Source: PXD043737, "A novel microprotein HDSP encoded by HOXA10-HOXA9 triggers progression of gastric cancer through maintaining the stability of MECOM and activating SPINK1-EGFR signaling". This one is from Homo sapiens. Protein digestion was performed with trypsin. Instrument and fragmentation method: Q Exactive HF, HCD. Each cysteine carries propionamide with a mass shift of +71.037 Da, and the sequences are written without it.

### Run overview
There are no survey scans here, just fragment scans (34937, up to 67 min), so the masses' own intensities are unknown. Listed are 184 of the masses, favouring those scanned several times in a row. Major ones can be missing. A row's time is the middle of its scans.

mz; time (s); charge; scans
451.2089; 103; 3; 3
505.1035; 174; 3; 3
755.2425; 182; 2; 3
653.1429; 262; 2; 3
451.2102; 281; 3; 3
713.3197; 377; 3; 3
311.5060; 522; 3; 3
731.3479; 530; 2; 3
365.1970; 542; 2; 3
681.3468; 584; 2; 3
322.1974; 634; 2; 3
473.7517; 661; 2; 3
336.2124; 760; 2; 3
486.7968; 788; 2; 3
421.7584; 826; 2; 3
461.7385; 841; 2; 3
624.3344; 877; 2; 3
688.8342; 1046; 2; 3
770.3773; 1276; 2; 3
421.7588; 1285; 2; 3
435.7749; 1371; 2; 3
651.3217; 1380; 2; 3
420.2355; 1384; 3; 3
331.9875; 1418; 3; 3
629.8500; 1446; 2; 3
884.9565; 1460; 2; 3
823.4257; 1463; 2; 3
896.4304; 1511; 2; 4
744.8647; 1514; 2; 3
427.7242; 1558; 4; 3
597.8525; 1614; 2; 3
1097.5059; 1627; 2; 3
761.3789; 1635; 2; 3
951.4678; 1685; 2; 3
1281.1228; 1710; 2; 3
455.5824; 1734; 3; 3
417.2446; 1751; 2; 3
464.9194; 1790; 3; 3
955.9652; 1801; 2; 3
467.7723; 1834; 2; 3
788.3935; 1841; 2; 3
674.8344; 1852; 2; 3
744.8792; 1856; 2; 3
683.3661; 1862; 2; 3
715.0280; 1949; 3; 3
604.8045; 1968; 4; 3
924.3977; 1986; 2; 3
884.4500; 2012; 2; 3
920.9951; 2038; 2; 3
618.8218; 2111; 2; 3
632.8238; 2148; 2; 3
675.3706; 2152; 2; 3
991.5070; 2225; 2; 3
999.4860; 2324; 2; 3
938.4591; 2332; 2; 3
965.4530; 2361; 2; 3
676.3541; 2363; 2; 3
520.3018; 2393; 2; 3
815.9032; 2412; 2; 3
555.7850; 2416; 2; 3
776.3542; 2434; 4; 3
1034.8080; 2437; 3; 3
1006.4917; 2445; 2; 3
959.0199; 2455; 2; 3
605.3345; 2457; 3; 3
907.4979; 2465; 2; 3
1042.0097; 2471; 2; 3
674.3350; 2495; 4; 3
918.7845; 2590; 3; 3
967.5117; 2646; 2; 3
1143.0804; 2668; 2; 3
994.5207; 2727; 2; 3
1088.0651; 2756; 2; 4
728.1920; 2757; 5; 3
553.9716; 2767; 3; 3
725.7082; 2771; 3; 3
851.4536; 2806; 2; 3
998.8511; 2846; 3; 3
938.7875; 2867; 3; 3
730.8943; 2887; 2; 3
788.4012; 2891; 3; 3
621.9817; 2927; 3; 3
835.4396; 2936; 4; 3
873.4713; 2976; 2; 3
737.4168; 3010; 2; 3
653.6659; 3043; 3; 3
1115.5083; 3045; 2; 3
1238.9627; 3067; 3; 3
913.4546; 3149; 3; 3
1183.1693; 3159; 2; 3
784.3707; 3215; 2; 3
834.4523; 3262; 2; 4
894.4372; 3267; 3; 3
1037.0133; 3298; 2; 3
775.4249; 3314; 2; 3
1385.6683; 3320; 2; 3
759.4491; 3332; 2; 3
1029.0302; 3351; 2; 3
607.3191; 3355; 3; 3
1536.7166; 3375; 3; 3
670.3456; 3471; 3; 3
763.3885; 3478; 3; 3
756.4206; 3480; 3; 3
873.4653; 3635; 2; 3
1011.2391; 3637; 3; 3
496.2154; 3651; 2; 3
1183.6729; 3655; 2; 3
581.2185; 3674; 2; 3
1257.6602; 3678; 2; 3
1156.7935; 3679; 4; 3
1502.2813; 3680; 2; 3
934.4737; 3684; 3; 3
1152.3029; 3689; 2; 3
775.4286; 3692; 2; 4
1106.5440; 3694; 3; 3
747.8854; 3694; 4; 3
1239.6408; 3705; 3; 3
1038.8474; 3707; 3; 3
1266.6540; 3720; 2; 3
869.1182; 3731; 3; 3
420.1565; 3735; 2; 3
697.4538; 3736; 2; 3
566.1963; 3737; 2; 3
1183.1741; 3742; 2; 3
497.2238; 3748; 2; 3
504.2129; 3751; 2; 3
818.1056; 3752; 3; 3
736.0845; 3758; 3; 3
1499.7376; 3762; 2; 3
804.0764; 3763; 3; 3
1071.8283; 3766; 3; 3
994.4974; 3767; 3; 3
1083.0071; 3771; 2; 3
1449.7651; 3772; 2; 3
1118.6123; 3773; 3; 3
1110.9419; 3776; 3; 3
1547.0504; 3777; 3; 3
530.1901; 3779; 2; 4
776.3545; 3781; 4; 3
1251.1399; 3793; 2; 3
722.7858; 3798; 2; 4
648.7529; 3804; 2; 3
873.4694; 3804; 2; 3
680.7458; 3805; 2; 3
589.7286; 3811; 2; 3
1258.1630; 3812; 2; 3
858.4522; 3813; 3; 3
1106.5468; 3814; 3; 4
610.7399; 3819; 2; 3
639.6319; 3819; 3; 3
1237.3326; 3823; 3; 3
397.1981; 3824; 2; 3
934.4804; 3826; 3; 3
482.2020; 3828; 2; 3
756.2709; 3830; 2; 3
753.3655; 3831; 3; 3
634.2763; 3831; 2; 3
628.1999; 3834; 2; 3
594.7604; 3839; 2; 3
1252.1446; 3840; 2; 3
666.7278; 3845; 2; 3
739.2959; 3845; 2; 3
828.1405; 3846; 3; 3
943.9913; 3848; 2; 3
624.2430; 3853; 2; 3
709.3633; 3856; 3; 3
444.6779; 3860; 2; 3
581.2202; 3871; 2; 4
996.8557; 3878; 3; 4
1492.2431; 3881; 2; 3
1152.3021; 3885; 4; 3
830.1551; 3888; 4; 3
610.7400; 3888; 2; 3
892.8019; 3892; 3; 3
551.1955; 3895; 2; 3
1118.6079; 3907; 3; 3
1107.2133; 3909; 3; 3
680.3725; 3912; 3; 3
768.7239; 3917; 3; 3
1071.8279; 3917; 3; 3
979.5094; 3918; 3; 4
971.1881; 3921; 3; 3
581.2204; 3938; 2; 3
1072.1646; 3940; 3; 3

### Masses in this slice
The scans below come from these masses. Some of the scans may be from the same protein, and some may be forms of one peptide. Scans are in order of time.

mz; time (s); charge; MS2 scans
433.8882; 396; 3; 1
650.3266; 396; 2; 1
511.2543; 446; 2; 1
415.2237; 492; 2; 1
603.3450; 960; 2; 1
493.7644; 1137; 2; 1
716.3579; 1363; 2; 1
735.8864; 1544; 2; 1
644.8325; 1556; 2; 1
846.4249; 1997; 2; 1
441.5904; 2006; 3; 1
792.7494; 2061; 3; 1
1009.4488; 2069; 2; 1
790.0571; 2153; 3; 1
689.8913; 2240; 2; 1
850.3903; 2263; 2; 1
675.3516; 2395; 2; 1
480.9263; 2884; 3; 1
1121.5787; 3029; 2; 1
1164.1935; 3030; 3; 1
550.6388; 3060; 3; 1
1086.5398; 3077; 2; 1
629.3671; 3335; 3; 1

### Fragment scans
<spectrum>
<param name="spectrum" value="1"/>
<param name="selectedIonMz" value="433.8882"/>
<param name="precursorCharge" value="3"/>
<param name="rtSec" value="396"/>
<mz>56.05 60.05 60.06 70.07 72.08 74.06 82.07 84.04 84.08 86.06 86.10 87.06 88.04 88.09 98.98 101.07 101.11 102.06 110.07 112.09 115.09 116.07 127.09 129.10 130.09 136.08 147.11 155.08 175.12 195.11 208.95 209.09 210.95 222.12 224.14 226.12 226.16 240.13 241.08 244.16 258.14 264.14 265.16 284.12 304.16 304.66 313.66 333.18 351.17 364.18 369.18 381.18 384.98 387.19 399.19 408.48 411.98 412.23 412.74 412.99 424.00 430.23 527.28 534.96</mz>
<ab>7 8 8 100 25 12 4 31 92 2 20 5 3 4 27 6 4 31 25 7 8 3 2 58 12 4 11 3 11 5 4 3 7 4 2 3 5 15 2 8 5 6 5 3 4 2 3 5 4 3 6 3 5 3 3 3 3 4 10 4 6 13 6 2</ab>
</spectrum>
Peptide call: EKEKEEPPGEK
Assignment confidence: firm
Annotation: [(70.07, "immonium P"), (74.06, "y1++"), (84.04, "immonium E-H2O"), (84.08, "immonium K-NH3"), (101.11, "immonium K"), (102.06, "a1"), (129.10, "y1-H2O"), (130.09, "y1-NH3"), (147.11, "y1"), (240.13, "b2-H2O"), (258.14, "b2"), (264.14, "y5++"), (284.12, "internal-PGE"), (313.66, "b5-H2O++"), (333.18, "y3"), (369.18, "b3-H2O"), (381.18, "internal-EPPG"), (430.23, "y4"), (527.28, "y5")]

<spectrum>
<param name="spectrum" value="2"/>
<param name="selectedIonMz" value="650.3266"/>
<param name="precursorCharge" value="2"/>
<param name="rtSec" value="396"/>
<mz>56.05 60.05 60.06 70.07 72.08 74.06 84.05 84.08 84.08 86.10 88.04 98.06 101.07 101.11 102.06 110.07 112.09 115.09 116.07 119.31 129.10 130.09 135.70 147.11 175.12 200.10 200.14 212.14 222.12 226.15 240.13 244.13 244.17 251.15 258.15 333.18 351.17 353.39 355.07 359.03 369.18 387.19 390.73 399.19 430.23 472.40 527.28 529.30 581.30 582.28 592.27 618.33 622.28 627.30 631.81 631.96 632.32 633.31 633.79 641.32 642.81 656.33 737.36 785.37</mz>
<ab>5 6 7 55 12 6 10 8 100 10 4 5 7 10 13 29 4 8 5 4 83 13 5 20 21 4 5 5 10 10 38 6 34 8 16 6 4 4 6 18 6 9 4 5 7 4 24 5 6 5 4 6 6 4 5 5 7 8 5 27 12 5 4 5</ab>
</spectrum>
The same neutral mass as scan 1, in a different charge state and at about the same time. Recurring here: that scan's b2, y1, y3, y4 and y5.
Peptide call: EKEKEEPPGEK
Assignment confidence: firm
Annotation: [(70.07, "immonium P"), (84.05, "immonium E-H2O"), (84.08, "immonium K-NH3"), (101.11, "immonium K"), (102.06, "a1"), (129.10, "y1-H2O"), (130.09, "y1-NH3"), (147.11, "y1"), (240.13, "b2-H2O"), (258.15, "b2"), (333.18, "y3"), (369.18, "b3-H2O"), (387.19, "b3"), (430.23, "y4"), (527.28, "y5"), (627.30, "b5-NH3"), (641.32, "p-H2O++"), (656.33, "y6"), (785.37, "y7")]

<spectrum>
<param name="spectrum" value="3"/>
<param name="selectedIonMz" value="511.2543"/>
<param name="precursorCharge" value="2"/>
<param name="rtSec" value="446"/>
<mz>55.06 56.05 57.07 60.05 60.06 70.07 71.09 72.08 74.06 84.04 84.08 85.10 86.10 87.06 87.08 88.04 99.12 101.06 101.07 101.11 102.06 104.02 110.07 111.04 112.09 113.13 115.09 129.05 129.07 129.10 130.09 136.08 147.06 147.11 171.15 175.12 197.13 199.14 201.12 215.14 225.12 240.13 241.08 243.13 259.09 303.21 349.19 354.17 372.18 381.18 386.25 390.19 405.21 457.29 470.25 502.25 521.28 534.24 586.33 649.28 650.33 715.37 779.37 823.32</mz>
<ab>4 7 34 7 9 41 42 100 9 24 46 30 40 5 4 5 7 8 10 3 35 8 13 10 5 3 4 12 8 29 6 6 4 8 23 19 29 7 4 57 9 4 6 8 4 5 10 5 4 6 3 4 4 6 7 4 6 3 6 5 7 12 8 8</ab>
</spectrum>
Peptide call: EIEEAM[Oxidation]KR
Assignment confidence: firm
Annotation: [(84.04, "immonium E-H2O"), (84.08, "immonium K-NH3"), (86.10, "immonium L/I"), (101.11, "immonium K"), (102.06, "a1"), (112.09, "immonium R-NH3"), (175.12, "y1"), (215.14, "a2"), (225.12, "b2-H2O"), (243.13, "b2"), (303.21, "y2"), (354.17, "b3-H2O"), (372.18, "b3"), (381.18, "y6-H2O++"), (386.25, "y3-CH4SO"), (390.19, "y6++"), (457.29, "y4-CH4SO"), (502.25, "p-H2O++"), (521.28, "y4"), (650.33, "y5"), (715.37, "y6-CH4SO"), (779.37, "y6")]

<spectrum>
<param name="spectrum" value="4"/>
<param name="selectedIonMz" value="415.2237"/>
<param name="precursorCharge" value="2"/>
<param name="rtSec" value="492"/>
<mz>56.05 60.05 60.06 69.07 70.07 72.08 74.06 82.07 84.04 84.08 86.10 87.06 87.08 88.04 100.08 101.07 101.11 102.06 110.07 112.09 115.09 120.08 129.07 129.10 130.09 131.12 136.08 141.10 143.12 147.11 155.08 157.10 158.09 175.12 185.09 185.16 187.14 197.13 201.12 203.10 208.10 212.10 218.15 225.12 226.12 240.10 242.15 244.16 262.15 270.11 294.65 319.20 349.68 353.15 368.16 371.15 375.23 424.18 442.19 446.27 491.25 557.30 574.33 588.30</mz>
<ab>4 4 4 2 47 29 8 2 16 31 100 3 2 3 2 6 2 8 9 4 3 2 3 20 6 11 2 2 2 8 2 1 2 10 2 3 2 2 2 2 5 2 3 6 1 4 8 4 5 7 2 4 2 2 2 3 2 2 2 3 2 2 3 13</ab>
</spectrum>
Peptide call: LQPGDTAK
Assignment confidence: firm
Annotation: [(70.07, "immonium P"), (74.06, "immonium T"), (84.04, "immonium Q-NH3"), (84.08, "immonium K-NH3"), (86.10, "immonium L/I"), (88.04, "immonium D"), (101.07, "immonium Q"), (101.11, "immonium K"), (129.10, "y1-H2O"), (130.09, "y1-NH3"), (147.11, "y1"), (155.08, "internal-PG"), (201.12, "y2-NH3"), (218.15, "y2"), (225.12, "b2-NH3"), (226.12, "internal-QP"), (242.15, "b2"), (270.11, "internal-PGD"), (294.65, "y6++"), (319.20, "y3"), (349.68, "y7-H2O++"), (371.15, "internal-PGDT"), (442.19, "internal-PGDTA"), (491.25, "y5"), (588.30, "y6")]

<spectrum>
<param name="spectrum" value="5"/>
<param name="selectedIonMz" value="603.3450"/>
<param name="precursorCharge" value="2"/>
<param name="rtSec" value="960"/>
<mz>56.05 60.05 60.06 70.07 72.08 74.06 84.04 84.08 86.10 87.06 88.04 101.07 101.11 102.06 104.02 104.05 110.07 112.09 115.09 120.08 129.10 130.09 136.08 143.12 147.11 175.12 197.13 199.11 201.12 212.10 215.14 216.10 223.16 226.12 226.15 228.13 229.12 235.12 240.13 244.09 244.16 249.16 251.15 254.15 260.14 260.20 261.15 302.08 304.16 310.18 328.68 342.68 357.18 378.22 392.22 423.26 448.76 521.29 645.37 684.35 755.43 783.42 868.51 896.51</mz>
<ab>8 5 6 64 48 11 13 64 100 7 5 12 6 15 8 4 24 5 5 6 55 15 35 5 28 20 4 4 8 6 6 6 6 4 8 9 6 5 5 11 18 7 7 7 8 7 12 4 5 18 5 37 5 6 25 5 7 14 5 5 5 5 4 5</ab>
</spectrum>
Peptide call: RLNHYVLYK
Assignment confidence: fair
Annotation: [(72.08, "immonium V"), (84.08, "immonium K-NH3"), (86.10, "immonium L/I"), (87.06, "immonium N"), (101.11, "immonium K"), (110.07, "immonium H"), (112.09, "immonium R-NH3"), (129.10, "y1-H2O"), (130.09, "y1-NH3"), (136.08, "immonium Y"), (147.11, "y1"), (228.13, "internal-LN"), (261.15, "b4++"), (310.18, "y2"), (342.68, "b5++"), (392.22, "b6++"), (423.26, "y3"), (448.76, "b7++"), (521.29, "b4"), (684.35, "b5"), (868.51, "a7"), (896.51, "b7")]

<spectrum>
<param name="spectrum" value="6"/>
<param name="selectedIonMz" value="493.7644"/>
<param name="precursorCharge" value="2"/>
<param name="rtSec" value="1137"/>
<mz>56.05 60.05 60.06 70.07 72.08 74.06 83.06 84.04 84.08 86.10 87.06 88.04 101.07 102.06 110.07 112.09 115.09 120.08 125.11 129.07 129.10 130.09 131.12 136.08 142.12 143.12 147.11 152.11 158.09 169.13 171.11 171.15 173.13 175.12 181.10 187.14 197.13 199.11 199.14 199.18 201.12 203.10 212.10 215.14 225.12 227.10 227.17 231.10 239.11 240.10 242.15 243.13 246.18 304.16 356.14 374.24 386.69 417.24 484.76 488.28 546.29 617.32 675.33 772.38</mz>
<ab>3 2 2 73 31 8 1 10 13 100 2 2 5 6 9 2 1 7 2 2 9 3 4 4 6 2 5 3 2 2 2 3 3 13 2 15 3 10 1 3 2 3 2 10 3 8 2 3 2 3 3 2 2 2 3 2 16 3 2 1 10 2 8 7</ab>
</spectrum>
Peptide call: LTPEEIER
Assignment confidence: good
Annotation: [(70.07, "immonium P"), (74.06, "immonium T"), (84.04, "immonium E-H2O"), (86.10, "immonium L/I"), (102.06, "immonium E"), (112.09, "immonium R-NH3"), (158.09, "y1-NH3"), (171.11, "internal-TP-CO"), (175.12, "y1"), (181.10, "internal-TP-H2O"), (187.14, "a2"), (197.13, "b2-H2O"), (199.11, "internal-TP"), (215.14, "b2"), (225.12, "internal-EI-H2O"), (227.10, "internal-PE"), (243.13, "internal-EI"), (304.16, "y2"), (356.14, "internal-PEE"), (386.69, "y6++"), (417.24, "y3"), (546.29, "y4"), (675.33, "y5"), (772.38, "y6")]

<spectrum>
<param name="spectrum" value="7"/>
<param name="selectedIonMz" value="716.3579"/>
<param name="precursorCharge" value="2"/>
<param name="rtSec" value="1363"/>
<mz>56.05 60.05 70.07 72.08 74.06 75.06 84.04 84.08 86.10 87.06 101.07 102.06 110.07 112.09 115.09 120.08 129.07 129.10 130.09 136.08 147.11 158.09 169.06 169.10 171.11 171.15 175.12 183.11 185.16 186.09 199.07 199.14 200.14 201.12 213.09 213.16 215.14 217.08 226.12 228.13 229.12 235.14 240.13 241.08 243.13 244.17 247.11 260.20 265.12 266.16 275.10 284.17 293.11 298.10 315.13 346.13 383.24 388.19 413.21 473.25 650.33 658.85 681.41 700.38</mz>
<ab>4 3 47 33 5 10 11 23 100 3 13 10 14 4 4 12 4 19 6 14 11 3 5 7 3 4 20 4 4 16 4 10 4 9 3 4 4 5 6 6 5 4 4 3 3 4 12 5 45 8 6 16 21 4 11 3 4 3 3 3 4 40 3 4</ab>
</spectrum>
Peptide call: EYLSEEVQAVHK
Assignment confidence: good
Annotation: [(60.05, "immonium S"), (72.08, "immonium V"), (84.04, "immonium E-H2O"), (84.08, "immonium K-NH3"), (86.10, "immonium L/I"), (101.07, "immonium Q"), (102.06, "a1"), (110.07, "immonium H"), (129.10, "y1-H2O"), (130.09, "y1-NH3"), (136.08, "immonium Y"), (147.11, "y1"), (171.11, "internal-AV"), (183.11, "internal-LS-H2O"), (199.07, "internal-SE-H2O"), (200.14, "internal-VQ-CO"), (201.12, "internal-LS"), (217.08, "internal-SE"), (228.13, "internal-VQ"), (229.12, "internal-EV"), (265.12, "a2"), (266.16, "y2-H2O"), (275.10, "b2-H2O"), (284.17, "y2"), (293.11, "b2"), (346.13, "internal-SEE"), (383.24, "y3"), (388.19, "b3-H2O"), (681.41, "y6")]

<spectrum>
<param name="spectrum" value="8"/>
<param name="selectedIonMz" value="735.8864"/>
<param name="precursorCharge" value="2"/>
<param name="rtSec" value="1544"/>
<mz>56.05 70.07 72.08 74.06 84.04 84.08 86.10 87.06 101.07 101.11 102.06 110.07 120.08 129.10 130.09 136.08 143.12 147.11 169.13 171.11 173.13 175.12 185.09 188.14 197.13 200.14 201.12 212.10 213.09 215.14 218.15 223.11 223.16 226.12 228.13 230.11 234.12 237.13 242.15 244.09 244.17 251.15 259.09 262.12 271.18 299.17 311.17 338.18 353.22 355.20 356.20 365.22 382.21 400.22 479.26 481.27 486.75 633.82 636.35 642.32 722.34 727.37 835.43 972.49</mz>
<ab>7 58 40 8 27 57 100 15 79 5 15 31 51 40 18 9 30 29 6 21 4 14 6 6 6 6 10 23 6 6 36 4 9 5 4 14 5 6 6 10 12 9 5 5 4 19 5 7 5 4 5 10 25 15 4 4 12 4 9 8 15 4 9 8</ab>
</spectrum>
Peptide call: GLQTVHINENFAK
Assignment confidence: firm
Annotation: [(72.08, "immonium V"), (74.06, "immonium T"), (84.04, "immonium E-H2O"), (84.08, "immonium K-NH3"), (86.10, "immonium L/I"), (87.06, "immonium N"), (101.07, "immonium Q"), (101.11, "immonium K"), (102.06, "immonium E"), (110.07, "immonium H"), (120.08, "immonium F"), (129.10, "y1-H2O"), (130.09, "y1-NH3"), (143.12, "a2"), (147.11, "y1"), (171.11, "b2"), (200.14, "y2-H2O"), (201.12, "y2-NH3"), (212.10, "internal-QT-H2O"), (218.15, "y2"), (223.16, "internal-HI-CO"), (228.13, "internal-IN"), (230.11, "internal-QT"), (234.12, "internal-NF-CO"), (237.13, "internal-VH"), (242.15, "internal-LQ"), (244.09, "internal-NE"), (251.15, "internal-HI"), (262.12, "internal-NF"), (271.18, "a3"), (299.17, "b3"), (338.18, "internal-TVH"), (365.22, "y3"), (382.21, "b4-H2O"), (400.22, "b4"), (479.26, "y4"), (481.27, "b5-H2O"), (486.75, "y8++"), (636.35, "b6"), (642.32, "y11-NH3++"), (722.34, "y6"), (727.37, "p-NH3++"), (835.43, "y7"), (972.49, "y8")]

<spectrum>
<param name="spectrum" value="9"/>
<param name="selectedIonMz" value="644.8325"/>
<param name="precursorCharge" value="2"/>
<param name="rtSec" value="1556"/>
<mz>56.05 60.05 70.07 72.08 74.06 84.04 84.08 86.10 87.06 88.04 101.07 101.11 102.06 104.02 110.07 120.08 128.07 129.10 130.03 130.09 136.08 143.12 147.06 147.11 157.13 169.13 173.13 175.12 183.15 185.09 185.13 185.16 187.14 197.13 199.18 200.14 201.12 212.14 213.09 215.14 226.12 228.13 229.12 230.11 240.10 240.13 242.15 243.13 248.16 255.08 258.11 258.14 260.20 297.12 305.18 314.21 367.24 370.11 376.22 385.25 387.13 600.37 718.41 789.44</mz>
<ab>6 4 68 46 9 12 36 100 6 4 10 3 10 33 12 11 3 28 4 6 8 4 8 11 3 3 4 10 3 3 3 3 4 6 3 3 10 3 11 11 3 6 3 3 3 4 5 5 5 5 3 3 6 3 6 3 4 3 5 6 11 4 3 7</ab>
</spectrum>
Peptide call: CPDIATQLAGTK
Assignment confidence: firm
Annotation: [(70.07, "immonium P"), (74.06, "immonium T"), (84.04, "immonium Q-NH3"), (84.08, "immonium K-NH3"), (86.10, "immonium L/I"), (88.04, "immonium D"), (101.07, "immonium Q"), (101.11, "immonium K"), (129.10, "y1-H2O"), (130.09, "y1-NH3"), (147.06, "a1"), (147.11, "y1"), (230.11, "internal-AGT"), (242.15, "internal-LAG"), (248.16, "y2"), (305.18, "y3"), (376.22, "y4"), (387.13, "b3"), (718.41, "y7"), (789.44, "y8")]

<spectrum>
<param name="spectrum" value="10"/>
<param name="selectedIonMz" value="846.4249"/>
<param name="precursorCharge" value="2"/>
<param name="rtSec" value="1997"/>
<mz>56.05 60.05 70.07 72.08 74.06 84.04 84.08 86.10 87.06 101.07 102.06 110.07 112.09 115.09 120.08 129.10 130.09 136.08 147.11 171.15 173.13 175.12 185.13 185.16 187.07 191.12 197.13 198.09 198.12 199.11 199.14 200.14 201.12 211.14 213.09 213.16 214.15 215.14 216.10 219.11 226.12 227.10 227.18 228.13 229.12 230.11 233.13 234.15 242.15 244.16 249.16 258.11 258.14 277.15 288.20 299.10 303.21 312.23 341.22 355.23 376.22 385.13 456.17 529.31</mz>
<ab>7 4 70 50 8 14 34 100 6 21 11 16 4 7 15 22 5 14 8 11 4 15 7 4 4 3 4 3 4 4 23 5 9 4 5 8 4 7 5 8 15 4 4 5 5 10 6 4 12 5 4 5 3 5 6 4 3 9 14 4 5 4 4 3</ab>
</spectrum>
Peptide call: VVLASQPDLECGFSR
Assignment confidence: tentative
Annotation: [(60.05, "immonium S"), (70.07, "immonium P"), (72.08, "immonium V"), (84.04, "immonium E-H2O"), (86.10, "immonium L/I"), (101.07, "immonium Q"), (102.06, "immonium E"), (112.09, "immonium R-NH3"), (120.08, "immonium F"), (171.15, "a2"), (175.12, "y1"), (185.13, "internal-LA"), (185.16, "internal-VL-CO"), (198.09, "internal-SQ-H2O"), (198.12, "internal-QP-CO"), (199.14, "b2"), (201.12, "internal-DL-CO"), (213.09, "internal-PD"), (213.16, "internal-VL"), (216.10, "internal-SQ"), (226.12, "internal-QP"), (229.12, "internal-DL"), (312.23, "b3")]

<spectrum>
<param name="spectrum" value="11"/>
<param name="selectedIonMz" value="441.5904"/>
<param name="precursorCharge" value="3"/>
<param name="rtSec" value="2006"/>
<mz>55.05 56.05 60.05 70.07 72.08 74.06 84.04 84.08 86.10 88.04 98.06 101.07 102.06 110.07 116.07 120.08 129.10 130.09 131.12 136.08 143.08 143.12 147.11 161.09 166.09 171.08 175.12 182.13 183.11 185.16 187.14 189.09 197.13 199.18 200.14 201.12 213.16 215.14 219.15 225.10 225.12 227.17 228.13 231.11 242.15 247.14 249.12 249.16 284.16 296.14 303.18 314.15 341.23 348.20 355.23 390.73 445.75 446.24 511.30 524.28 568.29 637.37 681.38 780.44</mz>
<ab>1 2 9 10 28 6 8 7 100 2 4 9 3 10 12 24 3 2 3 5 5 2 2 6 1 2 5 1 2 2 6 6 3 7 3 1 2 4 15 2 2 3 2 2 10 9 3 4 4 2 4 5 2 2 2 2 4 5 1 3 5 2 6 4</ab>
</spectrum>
Peptide call: STLLQVLQHQR
Assignment confidence: firm
Annotation: [(60.05, "a1"), (72.08, "immonium V"), (74.06, "immonium T"), (84.04, "immonium Q-NH3"), (86.10, "immonium L/I"), (101.07, "immonium Q"), (110.07, "immonium H"), (161.09, "a2"), (171.08, "b2-H2O"), (175.12, "y1"), (185.16, "internal-VL-CO"), (187.14, "internal-TL-CO"), (189.09, "b2"), (197.13, "internal-TL-H2O"), (199.18, "internal-LL-CO"), (200.14, "internal-QV-CO"), (213.16, "internal-VL"), (215.14, "internal-TL"), (227.17, "internal-LL"), (228.13, "internal-QV"), (242.15, "internal-LQ"), (284.16, "b3-H2O"), (303.18, "y2"), (355.23, "internal-LLQ"), (390.73, "y6++"), (446.24, "y7-NH3++"), (511.30, "y8++"), (568.29, "y4"), (681.38, "y5"), (780.44, "y6")]

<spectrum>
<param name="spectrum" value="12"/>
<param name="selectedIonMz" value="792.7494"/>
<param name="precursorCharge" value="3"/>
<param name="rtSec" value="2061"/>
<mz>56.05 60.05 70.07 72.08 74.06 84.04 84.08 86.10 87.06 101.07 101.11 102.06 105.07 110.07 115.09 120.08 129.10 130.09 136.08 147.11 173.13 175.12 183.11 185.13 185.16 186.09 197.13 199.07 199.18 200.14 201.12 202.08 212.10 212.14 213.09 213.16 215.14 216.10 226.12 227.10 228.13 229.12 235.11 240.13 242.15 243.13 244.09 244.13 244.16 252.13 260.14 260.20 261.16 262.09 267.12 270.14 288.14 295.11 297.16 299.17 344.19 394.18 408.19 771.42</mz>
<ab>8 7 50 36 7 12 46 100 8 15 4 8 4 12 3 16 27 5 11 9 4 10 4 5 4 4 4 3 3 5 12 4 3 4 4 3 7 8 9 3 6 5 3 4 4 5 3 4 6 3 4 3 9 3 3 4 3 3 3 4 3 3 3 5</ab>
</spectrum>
Peptide call: KGQLNADEISLRPAQSFLM[Oxidation]NK
Assignment confidence: tentative
Annotation: [(60.05, "immonium S"), (70.07, "immonium P"), (74.06, "y1++"), (84.04, "immonium E-H2O"), (84.08, "immonium K-NH3"), (86.10, "immonium L/I"), (87.06, "immonium N"), (101.07, "immonium Q"), (101.11, "a1"), (102.06, "immonium E"), (120.08, "immonium F"), (129.10, "y1-H2O"), (130.09, "y1-NH3"), (147.11, "y1"), (244.13, "y2-NH3"), (261.16, "y2"), (297.16, "b3-NH3"), (299.17, "internal-GQL"), (344.19, "y3-CH4SO"), (408.19, "y3"), (771.42, "p-CH4SO+++")]

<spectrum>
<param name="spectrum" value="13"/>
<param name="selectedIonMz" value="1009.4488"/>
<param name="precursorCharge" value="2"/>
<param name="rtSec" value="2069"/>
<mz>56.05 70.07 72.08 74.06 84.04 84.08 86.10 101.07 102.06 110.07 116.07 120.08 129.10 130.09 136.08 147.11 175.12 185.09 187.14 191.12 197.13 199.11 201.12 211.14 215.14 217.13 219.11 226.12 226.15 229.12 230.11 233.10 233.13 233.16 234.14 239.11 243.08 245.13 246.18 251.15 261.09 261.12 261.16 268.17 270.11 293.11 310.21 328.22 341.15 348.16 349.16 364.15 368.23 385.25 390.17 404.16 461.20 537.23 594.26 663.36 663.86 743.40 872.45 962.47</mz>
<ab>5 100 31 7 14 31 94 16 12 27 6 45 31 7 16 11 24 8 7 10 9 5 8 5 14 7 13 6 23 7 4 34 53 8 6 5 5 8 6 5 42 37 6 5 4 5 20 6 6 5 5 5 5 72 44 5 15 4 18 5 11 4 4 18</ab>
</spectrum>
Peptide call: EMFPYEASTPTGISASCR
Assignment confidence: good
Annotation: [(70.07, "immonium P"), (74.06, "immonium T"), (84.04, "immonium E-H2O"), (86.10, "immonium L/I"), (102.06, "a1"), (120.08, "immonium F"), (136.08, "immonium Y"), (175.12, "y1"), (233.10, "a2"), (243.08, "b2-H2O"), (261.09, "b2"), (349.16, "y2"), (364.15, "internal-YEA"), (390.17, "internal-PYE"), (461.20, "internal-PYEA"), (537.23, "internal-FPYE"), (594.26, "y5"), (962.47, "y9")]

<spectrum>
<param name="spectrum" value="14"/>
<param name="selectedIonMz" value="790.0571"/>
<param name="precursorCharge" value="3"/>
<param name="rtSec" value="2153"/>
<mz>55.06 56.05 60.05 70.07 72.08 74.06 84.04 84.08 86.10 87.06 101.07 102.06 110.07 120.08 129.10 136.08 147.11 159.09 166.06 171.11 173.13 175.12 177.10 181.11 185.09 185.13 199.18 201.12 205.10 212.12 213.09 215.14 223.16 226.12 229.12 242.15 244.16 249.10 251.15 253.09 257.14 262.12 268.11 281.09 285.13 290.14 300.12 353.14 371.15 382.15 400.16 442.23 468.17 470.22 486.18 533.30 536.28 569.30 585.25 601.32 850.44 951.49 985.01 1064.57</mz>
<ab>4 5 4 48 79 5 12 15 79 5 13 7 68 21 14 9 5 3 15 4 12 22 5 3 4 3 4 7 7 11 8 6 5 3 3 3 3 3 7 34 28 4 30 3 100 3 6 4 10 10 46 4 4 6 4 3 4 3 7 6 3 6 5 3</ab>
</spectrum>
Peptide call: FHDPDSAVVAQHLTNTVFVDR
Assignment confidence: good
Annotation: [(60.05, "immonium S"), (70.07, "immonium P"), (72.08, "immonium V"), (74.06, "immonium T"), (84.04, "immonium Q-NH3"), (86.10, "immonium L/I"), (87.06, "immonium N"), (101.07, "immonium Q"), (110.07, "immonium H"), (120.08, "immonium F"), (171.11, "internal-AV"), (173.13, "internal-TV-CO"), (175.12, "y1"), (185.09, "internal-DP-CO"), (201.12, "internal-TV"), (213.09, "internal-DP"), (215.14, "internal-LT"), (223.16, "internal-HL-CO"), (251.15, "internal-HL"), (253.09, "internal-HD"), (257.14, "a2"), (285.13, "b2"), (290.14, "y2"), (300.12, "internal-PDS"), (371.15, "internal-PDSA"), (382.15, "b3-H2O"), (400.16, "b3"), (470.22, "internal-PDSAV"), (536.28, "y4"), (601.32, "y10++"), (850.44, "y7"), (951.49, "y8"), (985.01, "y18++"), (1064.57, "y9")]

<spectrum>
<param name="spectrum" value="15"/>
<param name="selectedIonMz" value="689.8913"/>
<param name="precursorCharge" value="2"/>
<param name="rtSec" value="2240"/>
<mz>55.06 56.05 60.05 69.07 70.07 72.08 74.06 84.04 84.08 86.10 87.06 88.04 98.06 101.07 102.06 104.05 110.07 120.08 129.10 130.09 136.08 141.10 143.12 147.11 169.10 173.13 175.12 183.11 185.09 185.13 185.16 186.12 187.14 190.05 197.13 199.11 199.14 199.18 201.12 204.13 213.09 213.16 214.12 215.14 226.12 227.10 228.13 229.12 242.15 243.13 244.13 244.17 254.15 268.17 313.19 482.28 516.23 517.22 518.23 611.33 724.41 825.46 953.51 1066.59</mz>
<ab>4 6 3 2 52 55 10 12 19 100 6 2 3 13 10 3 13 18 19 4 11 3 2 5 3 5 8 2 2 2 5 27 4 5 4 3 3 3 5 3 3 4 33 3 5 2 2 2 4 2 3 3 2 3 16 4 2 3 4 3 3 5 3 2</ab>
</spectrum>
Peptide call: NVVLQTLEGHLR
Assignment confidence: firm
Annotation: [(72.08, "immonium V"), (74.06, "immonium T"), (84.04, "immonium E-H2O"), (86.10, "immonium L/I"), (87.06, "a1"), (101.07, "immonium Q"), (102.06, "immonium E"), (110.07, "immonium H"), (175.12, "y1"), (185.16, "internal-VL-CO"), (186.12, "a2"), (187.14, "internal-TL-CO"), (197.13, "internal-TL-H2O"), (199.14, "internal-VV"), (213.16, "internal-VL"), (214.12, "b2"), (215.14, "internal-TL"), (242.15, "internal-LQ"), (243.13, "internal-LE"), (313.19, "b3"), (482.28, "y4"), (611.33, "y5"), (724.41, "y6"), (825.46, "y7"), (953.51, "y8"), (1066.59, "y9")]

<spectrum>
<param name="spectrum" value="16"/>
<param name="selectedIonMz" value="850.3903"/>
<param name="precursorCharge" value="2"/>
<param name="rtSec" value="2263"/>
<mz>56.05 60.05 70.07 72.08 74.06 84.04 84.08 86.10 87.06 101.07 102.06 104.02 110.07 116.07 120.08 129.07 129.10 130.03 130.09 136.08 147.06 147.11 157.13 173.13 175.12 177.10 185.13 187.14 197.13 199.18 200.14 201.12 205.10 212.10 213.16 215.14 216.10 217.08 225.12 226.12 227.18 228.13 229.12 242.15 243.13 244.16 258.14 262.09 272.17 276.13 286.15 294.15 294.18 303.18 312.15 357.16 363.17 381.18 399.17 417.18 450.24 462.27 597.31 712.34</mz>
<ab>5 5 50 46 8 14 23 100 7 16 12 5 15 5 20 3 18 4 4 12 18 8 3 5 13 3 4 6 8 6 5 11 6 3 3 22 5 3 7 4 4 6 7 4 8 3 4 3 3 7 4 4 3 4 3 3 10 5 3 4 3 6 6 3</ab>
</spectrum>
Peptide call: ELCSLNQEDFFQR
Assignment confidence: firm
Annotation: [(60.05, "immonium S"), (84.04, "immonium E-H2O"), (86.10, "immonium L/I"), (87.06, "immonium N"), (101.07, "immonium Q"), (102.06, "a1"), (120.08, "immonium F"), (175.12, "y1"), (215.14, "a2"), (225.12, "b2-H2O"), (243.13, "b2"), (286.15, "y2-NH3"), (303.18, "y2"), (399.17, "b3-H2O"), (417.18, "b3"), (450.24, "y3"), (597.31, "y4"), (712.34, "y5")]

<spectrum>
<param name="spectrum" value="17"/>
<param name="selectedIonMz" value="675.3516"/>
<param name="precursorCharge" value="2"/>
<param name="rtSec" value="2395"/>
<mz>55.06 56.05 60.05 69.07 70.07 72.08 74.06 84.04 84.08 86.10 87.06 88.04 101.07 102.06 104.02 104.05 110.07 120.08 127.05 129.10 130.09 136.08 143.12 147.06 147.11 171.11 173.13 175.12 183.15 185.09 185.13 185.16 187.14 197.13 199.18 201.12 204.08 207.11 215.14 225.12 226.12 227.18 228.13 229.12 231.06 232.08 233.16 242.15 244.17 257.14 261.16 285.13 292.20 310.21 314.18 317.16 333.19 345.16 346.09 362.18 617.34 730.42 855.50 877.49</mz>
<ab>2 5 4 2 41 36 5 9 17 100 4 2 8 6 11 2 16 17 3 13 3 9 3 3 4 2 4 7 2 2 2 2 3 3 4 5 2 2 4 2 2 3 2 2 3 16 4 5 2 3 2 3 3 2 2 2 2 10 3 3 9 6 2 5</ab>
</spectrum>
Peptide call: CGLQFLGNIASR
Assignment confidence: firm
Annotation: [(60.05, "immonium S"), (84.04, "immonium Q-NH3"), (86.10, "immonium L/I"), (87.06, "immonium N"), (101.07, "immonium Q"), (120.08, "immonium F"), (147.06, "a1"), (175.12, "y1"), (204.08, "a2"), (232.08, "b2"), (317.16, "a3"), (333.19, "y3"), (345.16, "b3"), (617.34, "y6"), (730.42, "y7"), (877.49, "y8")]

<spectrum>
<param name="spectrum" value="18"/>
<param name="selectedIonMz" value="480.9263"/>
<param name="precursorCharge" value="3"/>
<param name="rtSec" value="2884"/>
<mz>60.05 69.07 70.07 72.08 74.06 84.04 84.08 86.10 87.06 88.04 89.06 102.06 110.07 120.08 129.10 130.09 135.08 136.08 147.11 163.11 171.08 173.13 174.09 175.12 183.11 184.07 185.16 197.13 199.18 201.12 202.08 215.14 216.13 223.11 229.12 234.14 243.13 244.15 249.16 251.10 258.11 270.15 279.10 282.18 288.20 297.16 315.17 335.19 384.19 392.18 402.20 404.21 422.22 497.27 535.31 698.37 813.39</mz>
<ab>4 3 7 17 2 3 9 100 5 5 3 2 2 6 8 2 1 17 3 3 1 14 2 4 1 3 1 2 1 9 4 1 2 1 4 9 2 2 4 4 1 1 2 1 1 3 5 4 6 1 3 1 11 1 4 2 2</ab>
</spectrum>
Peptide call: SINSILDYISTSK
Assignment confidence: firm
Annotation: [(60.05, "a1"), (74.06, "y1++"), (84.08, "immonium K-NH3"), (86.10, "immonium L/I"), (87.06, "immonium N"), (88.04, "immonium D"), (129.10, "y1-H2O"), (130.09, "y1-NH3"), (136.08, "immonium Y"), (147.11, "y1"), (173.13, "a2"), (174.09, "internal-NS-CO"), (183.11, "b2-H2O"), (184.07, "internal-NS-H2O"), (201.12, "b2"), (202.08, "internal-NS"), (216.13, "y2-H2O"), (229.12, "internal-LD"), (234.14, "y2"), (251.10, "internal-DY-CO"), (279.10, "internal-DY"), (297.16, "b3-H2O"), (315.17, "b3"), (335.19, "y3"), (384.19, "b4-H2O"), (392.18, "internal-LDY"), (402.20, "b4"), (404.21, "y4-H2O"), (422.22, "y4"), (497.27, "b5-H2O"), (535.31, "y5"), (698.37, "y6"), (813.39, "y7")]

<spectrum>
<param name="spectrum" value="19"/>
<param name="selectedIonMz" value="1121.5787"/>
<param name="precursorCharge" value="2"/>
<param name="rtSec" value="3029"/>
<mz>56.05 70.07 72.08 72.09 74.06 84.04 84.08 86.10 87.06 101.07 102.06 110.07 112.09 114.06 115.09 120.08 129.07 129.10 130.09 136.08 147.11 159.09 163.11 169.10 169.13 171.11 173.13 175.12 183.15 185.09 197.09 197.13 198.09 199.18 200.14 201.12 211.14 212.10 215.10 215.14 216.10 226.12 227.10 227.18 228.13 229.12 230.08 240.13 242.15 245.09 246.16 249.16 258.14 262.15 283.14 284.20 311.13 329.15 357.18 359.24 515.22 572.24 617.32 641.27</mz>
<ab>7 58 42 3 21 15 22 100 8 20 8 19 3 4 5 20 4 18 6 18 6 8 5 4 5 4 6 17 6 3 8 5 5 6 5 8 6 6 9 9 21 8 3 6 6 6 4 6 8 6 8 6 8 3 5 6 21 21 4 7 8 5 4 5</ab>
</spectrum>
Peptide call: [Acetyl]-ATNWGSLLQDKQQLEELAR
Assignment confidence: firm
Annotation: [(74.06, "immonium T"), (84.04, "immonium E-H2O"), (84.08, "immonium K-NH3"), (86.10, "immonium L/I"), (87.06, "immonium N"), (101.07, "immonium Q"), (102.06, "immonium E"), (112.09, "immonium R-NH3"), (114.06, "b1"), (159.09, "immonium W"), (175.12, "y1"), (197.09, "b2-H2O"), (215.10, "b2"), (240.13, "internal-GSL-H2O"), (246.16, "y2"), (258.14, "internal-GSL"), (311.13, "b3-H2O"), (329.15, "b3"), (357.18, "internal-LQD"), (359.24, "y3"), (515.22, "b4"), (572.24, "b5"), (617.32, "y5"), (641.27, "b6-H2O")]

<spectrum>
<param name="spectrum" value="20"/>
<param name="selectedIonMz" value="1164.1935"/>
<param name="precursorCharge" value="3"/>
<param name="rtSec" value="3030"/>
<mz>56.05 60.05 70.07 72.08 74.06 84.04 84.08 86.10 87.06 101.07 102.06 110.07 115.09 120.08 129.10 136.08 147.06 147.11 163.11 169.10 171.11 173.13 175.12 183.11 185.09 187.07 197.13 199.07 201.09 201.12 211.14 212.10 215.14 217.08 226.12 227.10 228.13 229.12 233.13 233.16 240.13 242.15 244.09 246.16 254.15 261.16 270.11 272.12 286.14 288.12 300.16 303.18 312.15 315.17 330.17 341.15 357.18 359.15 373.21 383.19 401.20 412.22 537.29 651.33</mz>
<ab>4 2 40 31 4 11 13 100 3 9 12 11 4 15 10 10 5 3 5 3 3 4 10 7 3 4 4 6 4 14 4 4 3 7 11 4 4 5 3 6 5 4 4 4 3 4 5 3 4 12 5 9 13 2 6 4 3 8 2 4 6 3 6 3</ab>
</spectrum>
Peptide call: LSEAACEDEDSASEGLGELFLDGLSTENPHGAR
Assignment confidence: good
Annotation: [(60.05, "immonium S"), (70.07, "immonium P"), (74.06, "immonium T"), (84.04, "immonium E-H2O"), (86.10, "immonium L/I"), (87.06, "immonium N"), (102.06, "immonium E"), (110.07, "immonium H"), (120.08, "immonium F"), (171.11, "internal-GL"), (173.13, "a2"), (175.12, "y1"), (183.11, "b2-H2O"), (187.07, "internal-EG"), (199.07, "internal-SE-H2O"), (201.09, "internal-EA"), (201.12, "b2"), (212.10, "internal-NP"), (217.08, "internal-SE"), (228.13, "internal-GLG"), (229.12, "internal-LD"), (233.16, "internal-LF-CO"), (244.09, "internal-EN"), (246.16, "y2"), (261.16, "internal-LF"), (270.11, "internal-SEA-H2O"), (272.12, "internal-EAA"), (286.14, "internal-LDG"), (288.12, "internal-SEA"), (300.16, "internal-EGL"), (303.18, "y3"), (312.15, "b3-H2O"), (330.17, "b3"), (341.15, "internal-ENP"), (357.18, "internal-EGLG"), (359.15, "internal-SEAA"), (373.21, "a4"), (383.19, "b4-H2O"), (401.20, "b4"), (537.29, "y5"), (651.33, "y6")]

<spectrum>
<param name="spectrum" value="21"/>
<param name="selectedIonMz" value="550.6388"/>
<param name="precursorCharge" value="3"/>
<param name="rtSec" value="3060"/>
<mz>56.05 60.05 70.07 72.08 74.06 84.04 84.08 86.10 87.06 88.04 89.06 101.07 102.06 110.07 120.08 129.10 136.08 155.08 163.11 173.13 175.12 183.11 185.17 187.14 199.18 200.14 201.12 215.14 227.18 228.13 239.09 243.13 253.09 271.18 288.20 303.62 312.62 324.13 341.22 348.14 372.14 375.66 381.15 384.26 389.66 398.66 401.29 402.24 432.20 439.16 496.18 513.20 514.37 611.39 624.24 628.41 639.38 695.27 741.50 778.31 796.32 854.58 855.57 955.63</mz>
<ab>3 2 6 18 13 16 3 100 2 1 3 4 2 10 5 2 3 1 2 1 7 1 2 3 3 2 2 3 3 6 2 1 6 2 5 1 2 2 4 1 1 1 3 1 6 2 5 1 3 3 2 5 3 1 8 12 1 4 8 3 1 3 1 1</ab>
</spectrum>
Peptide call: HDADGQATLLNLLLR
Assignment confidence: firm
Annotation: [(74.06, "immonium T"), (84.04, "immonium Q-NH3"), (86.10, "immonium L/I"), (87.06, "immonium N"), (88.04, "immonium D"), (101.07, "immonium Q"), (110.07, "immonium H"), (175.12, "y1"), (187.14, "internal-TL-CO"), (199.18, "internal-LL-CO"), (200.14, "internal-LN-CO"), (215.14, "internal-TL"), (227.18, "internal-LL"), (228.13, "internal-LN"), (253.09, "b2"), (271.18, "y2-NH3"), (288.20, "y2"), (303.62, "b6-H2O++"), (312.62, "b6++"), (324.13, "b3"), (341.22, "internal-LLN"), (348.14, "b7++"), (384.26, "y3-NH3"), (389.66, "b8-H2O++"), (398.66, "b8++"), (401.29, "y3"), (439.16, "b4"), (496.18, "b5"), (514.37, "y4"), (611.39, "y5-NH3"), (624.24, "b6"), (628.41, "y5"), (695.27, "b7"), (741.50, "y6"), (778.31, "b8-H2O"), (796.32, "b8"), (854.58, "y7"), (955.63, "y8")]

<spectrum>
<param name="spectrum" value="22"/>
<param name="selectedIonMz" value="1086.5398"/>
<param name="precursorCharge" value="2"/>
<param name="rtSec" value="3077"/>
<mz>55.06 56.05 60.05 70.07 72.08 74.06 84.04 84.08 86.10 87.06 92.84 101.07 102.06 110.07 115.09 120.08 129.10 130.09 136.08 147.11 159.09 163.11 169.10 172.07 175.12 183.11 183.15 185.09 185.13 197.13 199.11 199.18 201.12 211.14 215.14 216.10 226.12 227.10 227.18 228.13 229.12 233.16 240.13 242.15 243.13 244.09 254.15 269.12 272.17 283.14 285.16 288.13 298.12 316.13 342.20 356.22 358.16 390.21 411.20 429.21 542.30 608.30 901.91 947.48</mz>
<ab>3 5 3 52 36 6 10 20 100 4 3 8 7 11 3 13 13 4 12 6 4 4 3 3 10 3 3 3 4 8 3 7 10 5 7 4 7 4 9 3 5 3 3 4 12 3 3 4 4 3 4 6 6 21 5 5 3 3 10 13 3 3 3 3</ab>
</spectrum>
Peptide call: SNNEIILVLQHFDNCVDK
Assignment confidence: speculative
Alternative assignments: SNNIEILVLQHFDNCVDK [speculative]
The order of two neighbouring residues is in doubt.
Annotation, taking the likeliest candidate: [(60.05, "a1"), (72.08, "immonium V"), (84.04, "immonium E-H2O"), (84.08, "immonium K-NH3"), (86.10, "immonium L/I"), (87.06, "immonium N"), (101.07, "immonium Q"), (102.06, "immonium E"), (110.07, "immonium H"), (120.08, "immonium F"), (129.10, "y1-H2O"), (130.09, "y1-NH3"), (147.11, "y1"), (288.13, "a3"), (298.12, "b3-H2O"), (316.13, "b3"), (356.22, "internal-EII"), (947.48, "b16-NH3++")]

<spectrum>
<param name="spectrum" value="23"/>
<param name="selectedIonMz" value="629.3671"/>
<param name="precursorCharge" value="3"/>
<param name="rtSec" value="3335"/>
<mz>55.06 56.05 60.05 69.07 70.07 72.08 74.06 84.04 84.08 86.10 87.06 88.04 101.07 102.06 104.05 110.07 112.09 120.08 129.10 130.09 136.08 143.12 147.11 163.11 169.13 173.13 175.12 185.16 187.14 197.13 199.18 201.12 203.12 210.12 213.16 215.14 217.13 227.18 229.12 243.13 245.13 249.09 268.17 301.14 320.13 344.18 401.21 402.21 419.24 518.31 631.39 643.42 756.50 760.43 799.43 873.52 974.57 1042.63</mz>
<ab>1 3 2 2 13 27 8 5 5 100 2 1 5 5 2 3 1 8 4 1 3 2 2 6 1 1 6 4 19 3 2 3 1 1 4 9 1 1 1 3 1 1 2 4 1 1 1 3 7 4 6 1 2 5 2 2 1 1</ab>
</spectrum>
Peptide call: VLTM[Oxidation]APGLITLEIVPFR
Assignment confidence: firm
Annotation: [(70.07, "immonium P"), (72.08, "immonium V"), (74.06, "immonium T"), (84.04, "immonium E-H2O"), (86.10, "immonium L/I"), (102.06, "immonium E"), (104.05, "immonium M"), (112.09, "immonium R-NH3"), (120.08, "immonium F"), (169.13, "internal-VP-CO"), (175.12, "y1"), (185.16, "a2"), (187.14, "internal-LT-CO"), (197.13, "internal-VP"), (199.18, "internal-LI-CO"), (210.12, "y3++"), (213.16, "b2"), (215.14, "internal-LT"), (217.13, "internal-PF-CO"), (227.18, "internal-LI"), (243.13, "internal-LE"), (245.13, "internal-PF"), (249.09, "internal-TM[Oxidation]"), (268.17, "internal-PGL"), (320.13, "internal-TM[Oxidation]A"), (344.18, "internal-TLE"), (402.21, "y3-NH3"), (419.24, "y3"), (518.31, "y4"), (631.39, "y5"), (760.43, "y6"), (799.43, "b8"), (873.52, "y7"), (974.57, "y8")]

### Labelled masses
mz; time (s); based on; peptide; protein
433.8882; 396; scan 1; EKEKEEPPGEK; AFG3L2
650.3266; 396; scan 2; EKEKEEPPGEK; AFG3L2
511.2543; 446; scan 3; EIEEAM[Oxidation]KR; SRSF11
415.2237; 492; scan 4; LQPGDTAK; PRPF6
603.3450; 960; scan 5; RLNHYVLYK (uncertain); PSMD3, if the peptide is right
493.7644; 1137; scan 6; LTPEEIER; HSPA5 (or a close relative)
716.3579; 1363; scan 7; EYLSEEVQAVHK; USP39
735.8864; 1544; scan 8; GLQTVHINENFAK; SNW1
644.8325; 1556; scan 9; CPDIATQLAGTK; GSS
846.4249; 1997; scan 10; VVLASQPDLECGFSR (only a guess); CPSF2, if the peptide is right
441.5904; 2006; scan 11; STLLQVLQHQR; TTC4
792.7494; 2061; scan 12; KGQLNADEISLRPAQSFLM[Oxidation]NK (uncertain); EIF4G2, if the peptide is right
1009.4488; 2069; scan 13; EMFPYEASTPTGISASCR; TMPO
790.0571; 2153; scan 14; FHDPDSAVVAQHLTNTVFVDR; SRSF11
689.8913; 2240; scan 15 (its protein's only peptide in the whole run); NVVLQTLEGHLR; FLOT2 (rests on one peptide)
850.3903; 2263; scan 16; ELCSLNQEDFFQR; GABPA
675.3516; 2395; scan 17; CGLQFLGNIASR; ATXN10
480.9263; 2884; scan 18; SINSILDYISTSK; COPS2
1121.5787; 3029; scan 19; [Acetyl]-ATNWGSLLQDKQQLEELAR; GSS
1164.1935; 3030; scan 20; LSEAACEDEDSASEGLGELFLDGLSTENPHGAR; TTC4
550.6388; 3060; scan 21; HDADGQATLLNLLLR; PSMD3
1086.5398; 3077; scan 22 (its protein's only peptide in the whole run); SNNEIILVLQHFDNCVDK (only a guess); SPATS2, if the peptide is right (rests on one peptide)
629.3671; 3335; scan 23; VLTM[Oxidation]APGLITLEIVPFR; PAPSS1

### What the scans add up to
- Scans 3 and 14: 2 peptides of Serine/arginine-rich splicing factor 11 (SRSF11, Q05519). These scans cover residues 83-103 and 218-225 of its 484 residues.
- Scans 9 and 19: 2 peptides of Glutathione synthetase (GSS, P48637). These scans cover residues 2-20 and 294-305 of its 474 residues.
- Scans 11 and 20: 2 peptides of Tetratricopeptide repeat protein 4 (TTC4, O95801). These scans cover residues 233-265 and 344-354 of its 387 residues.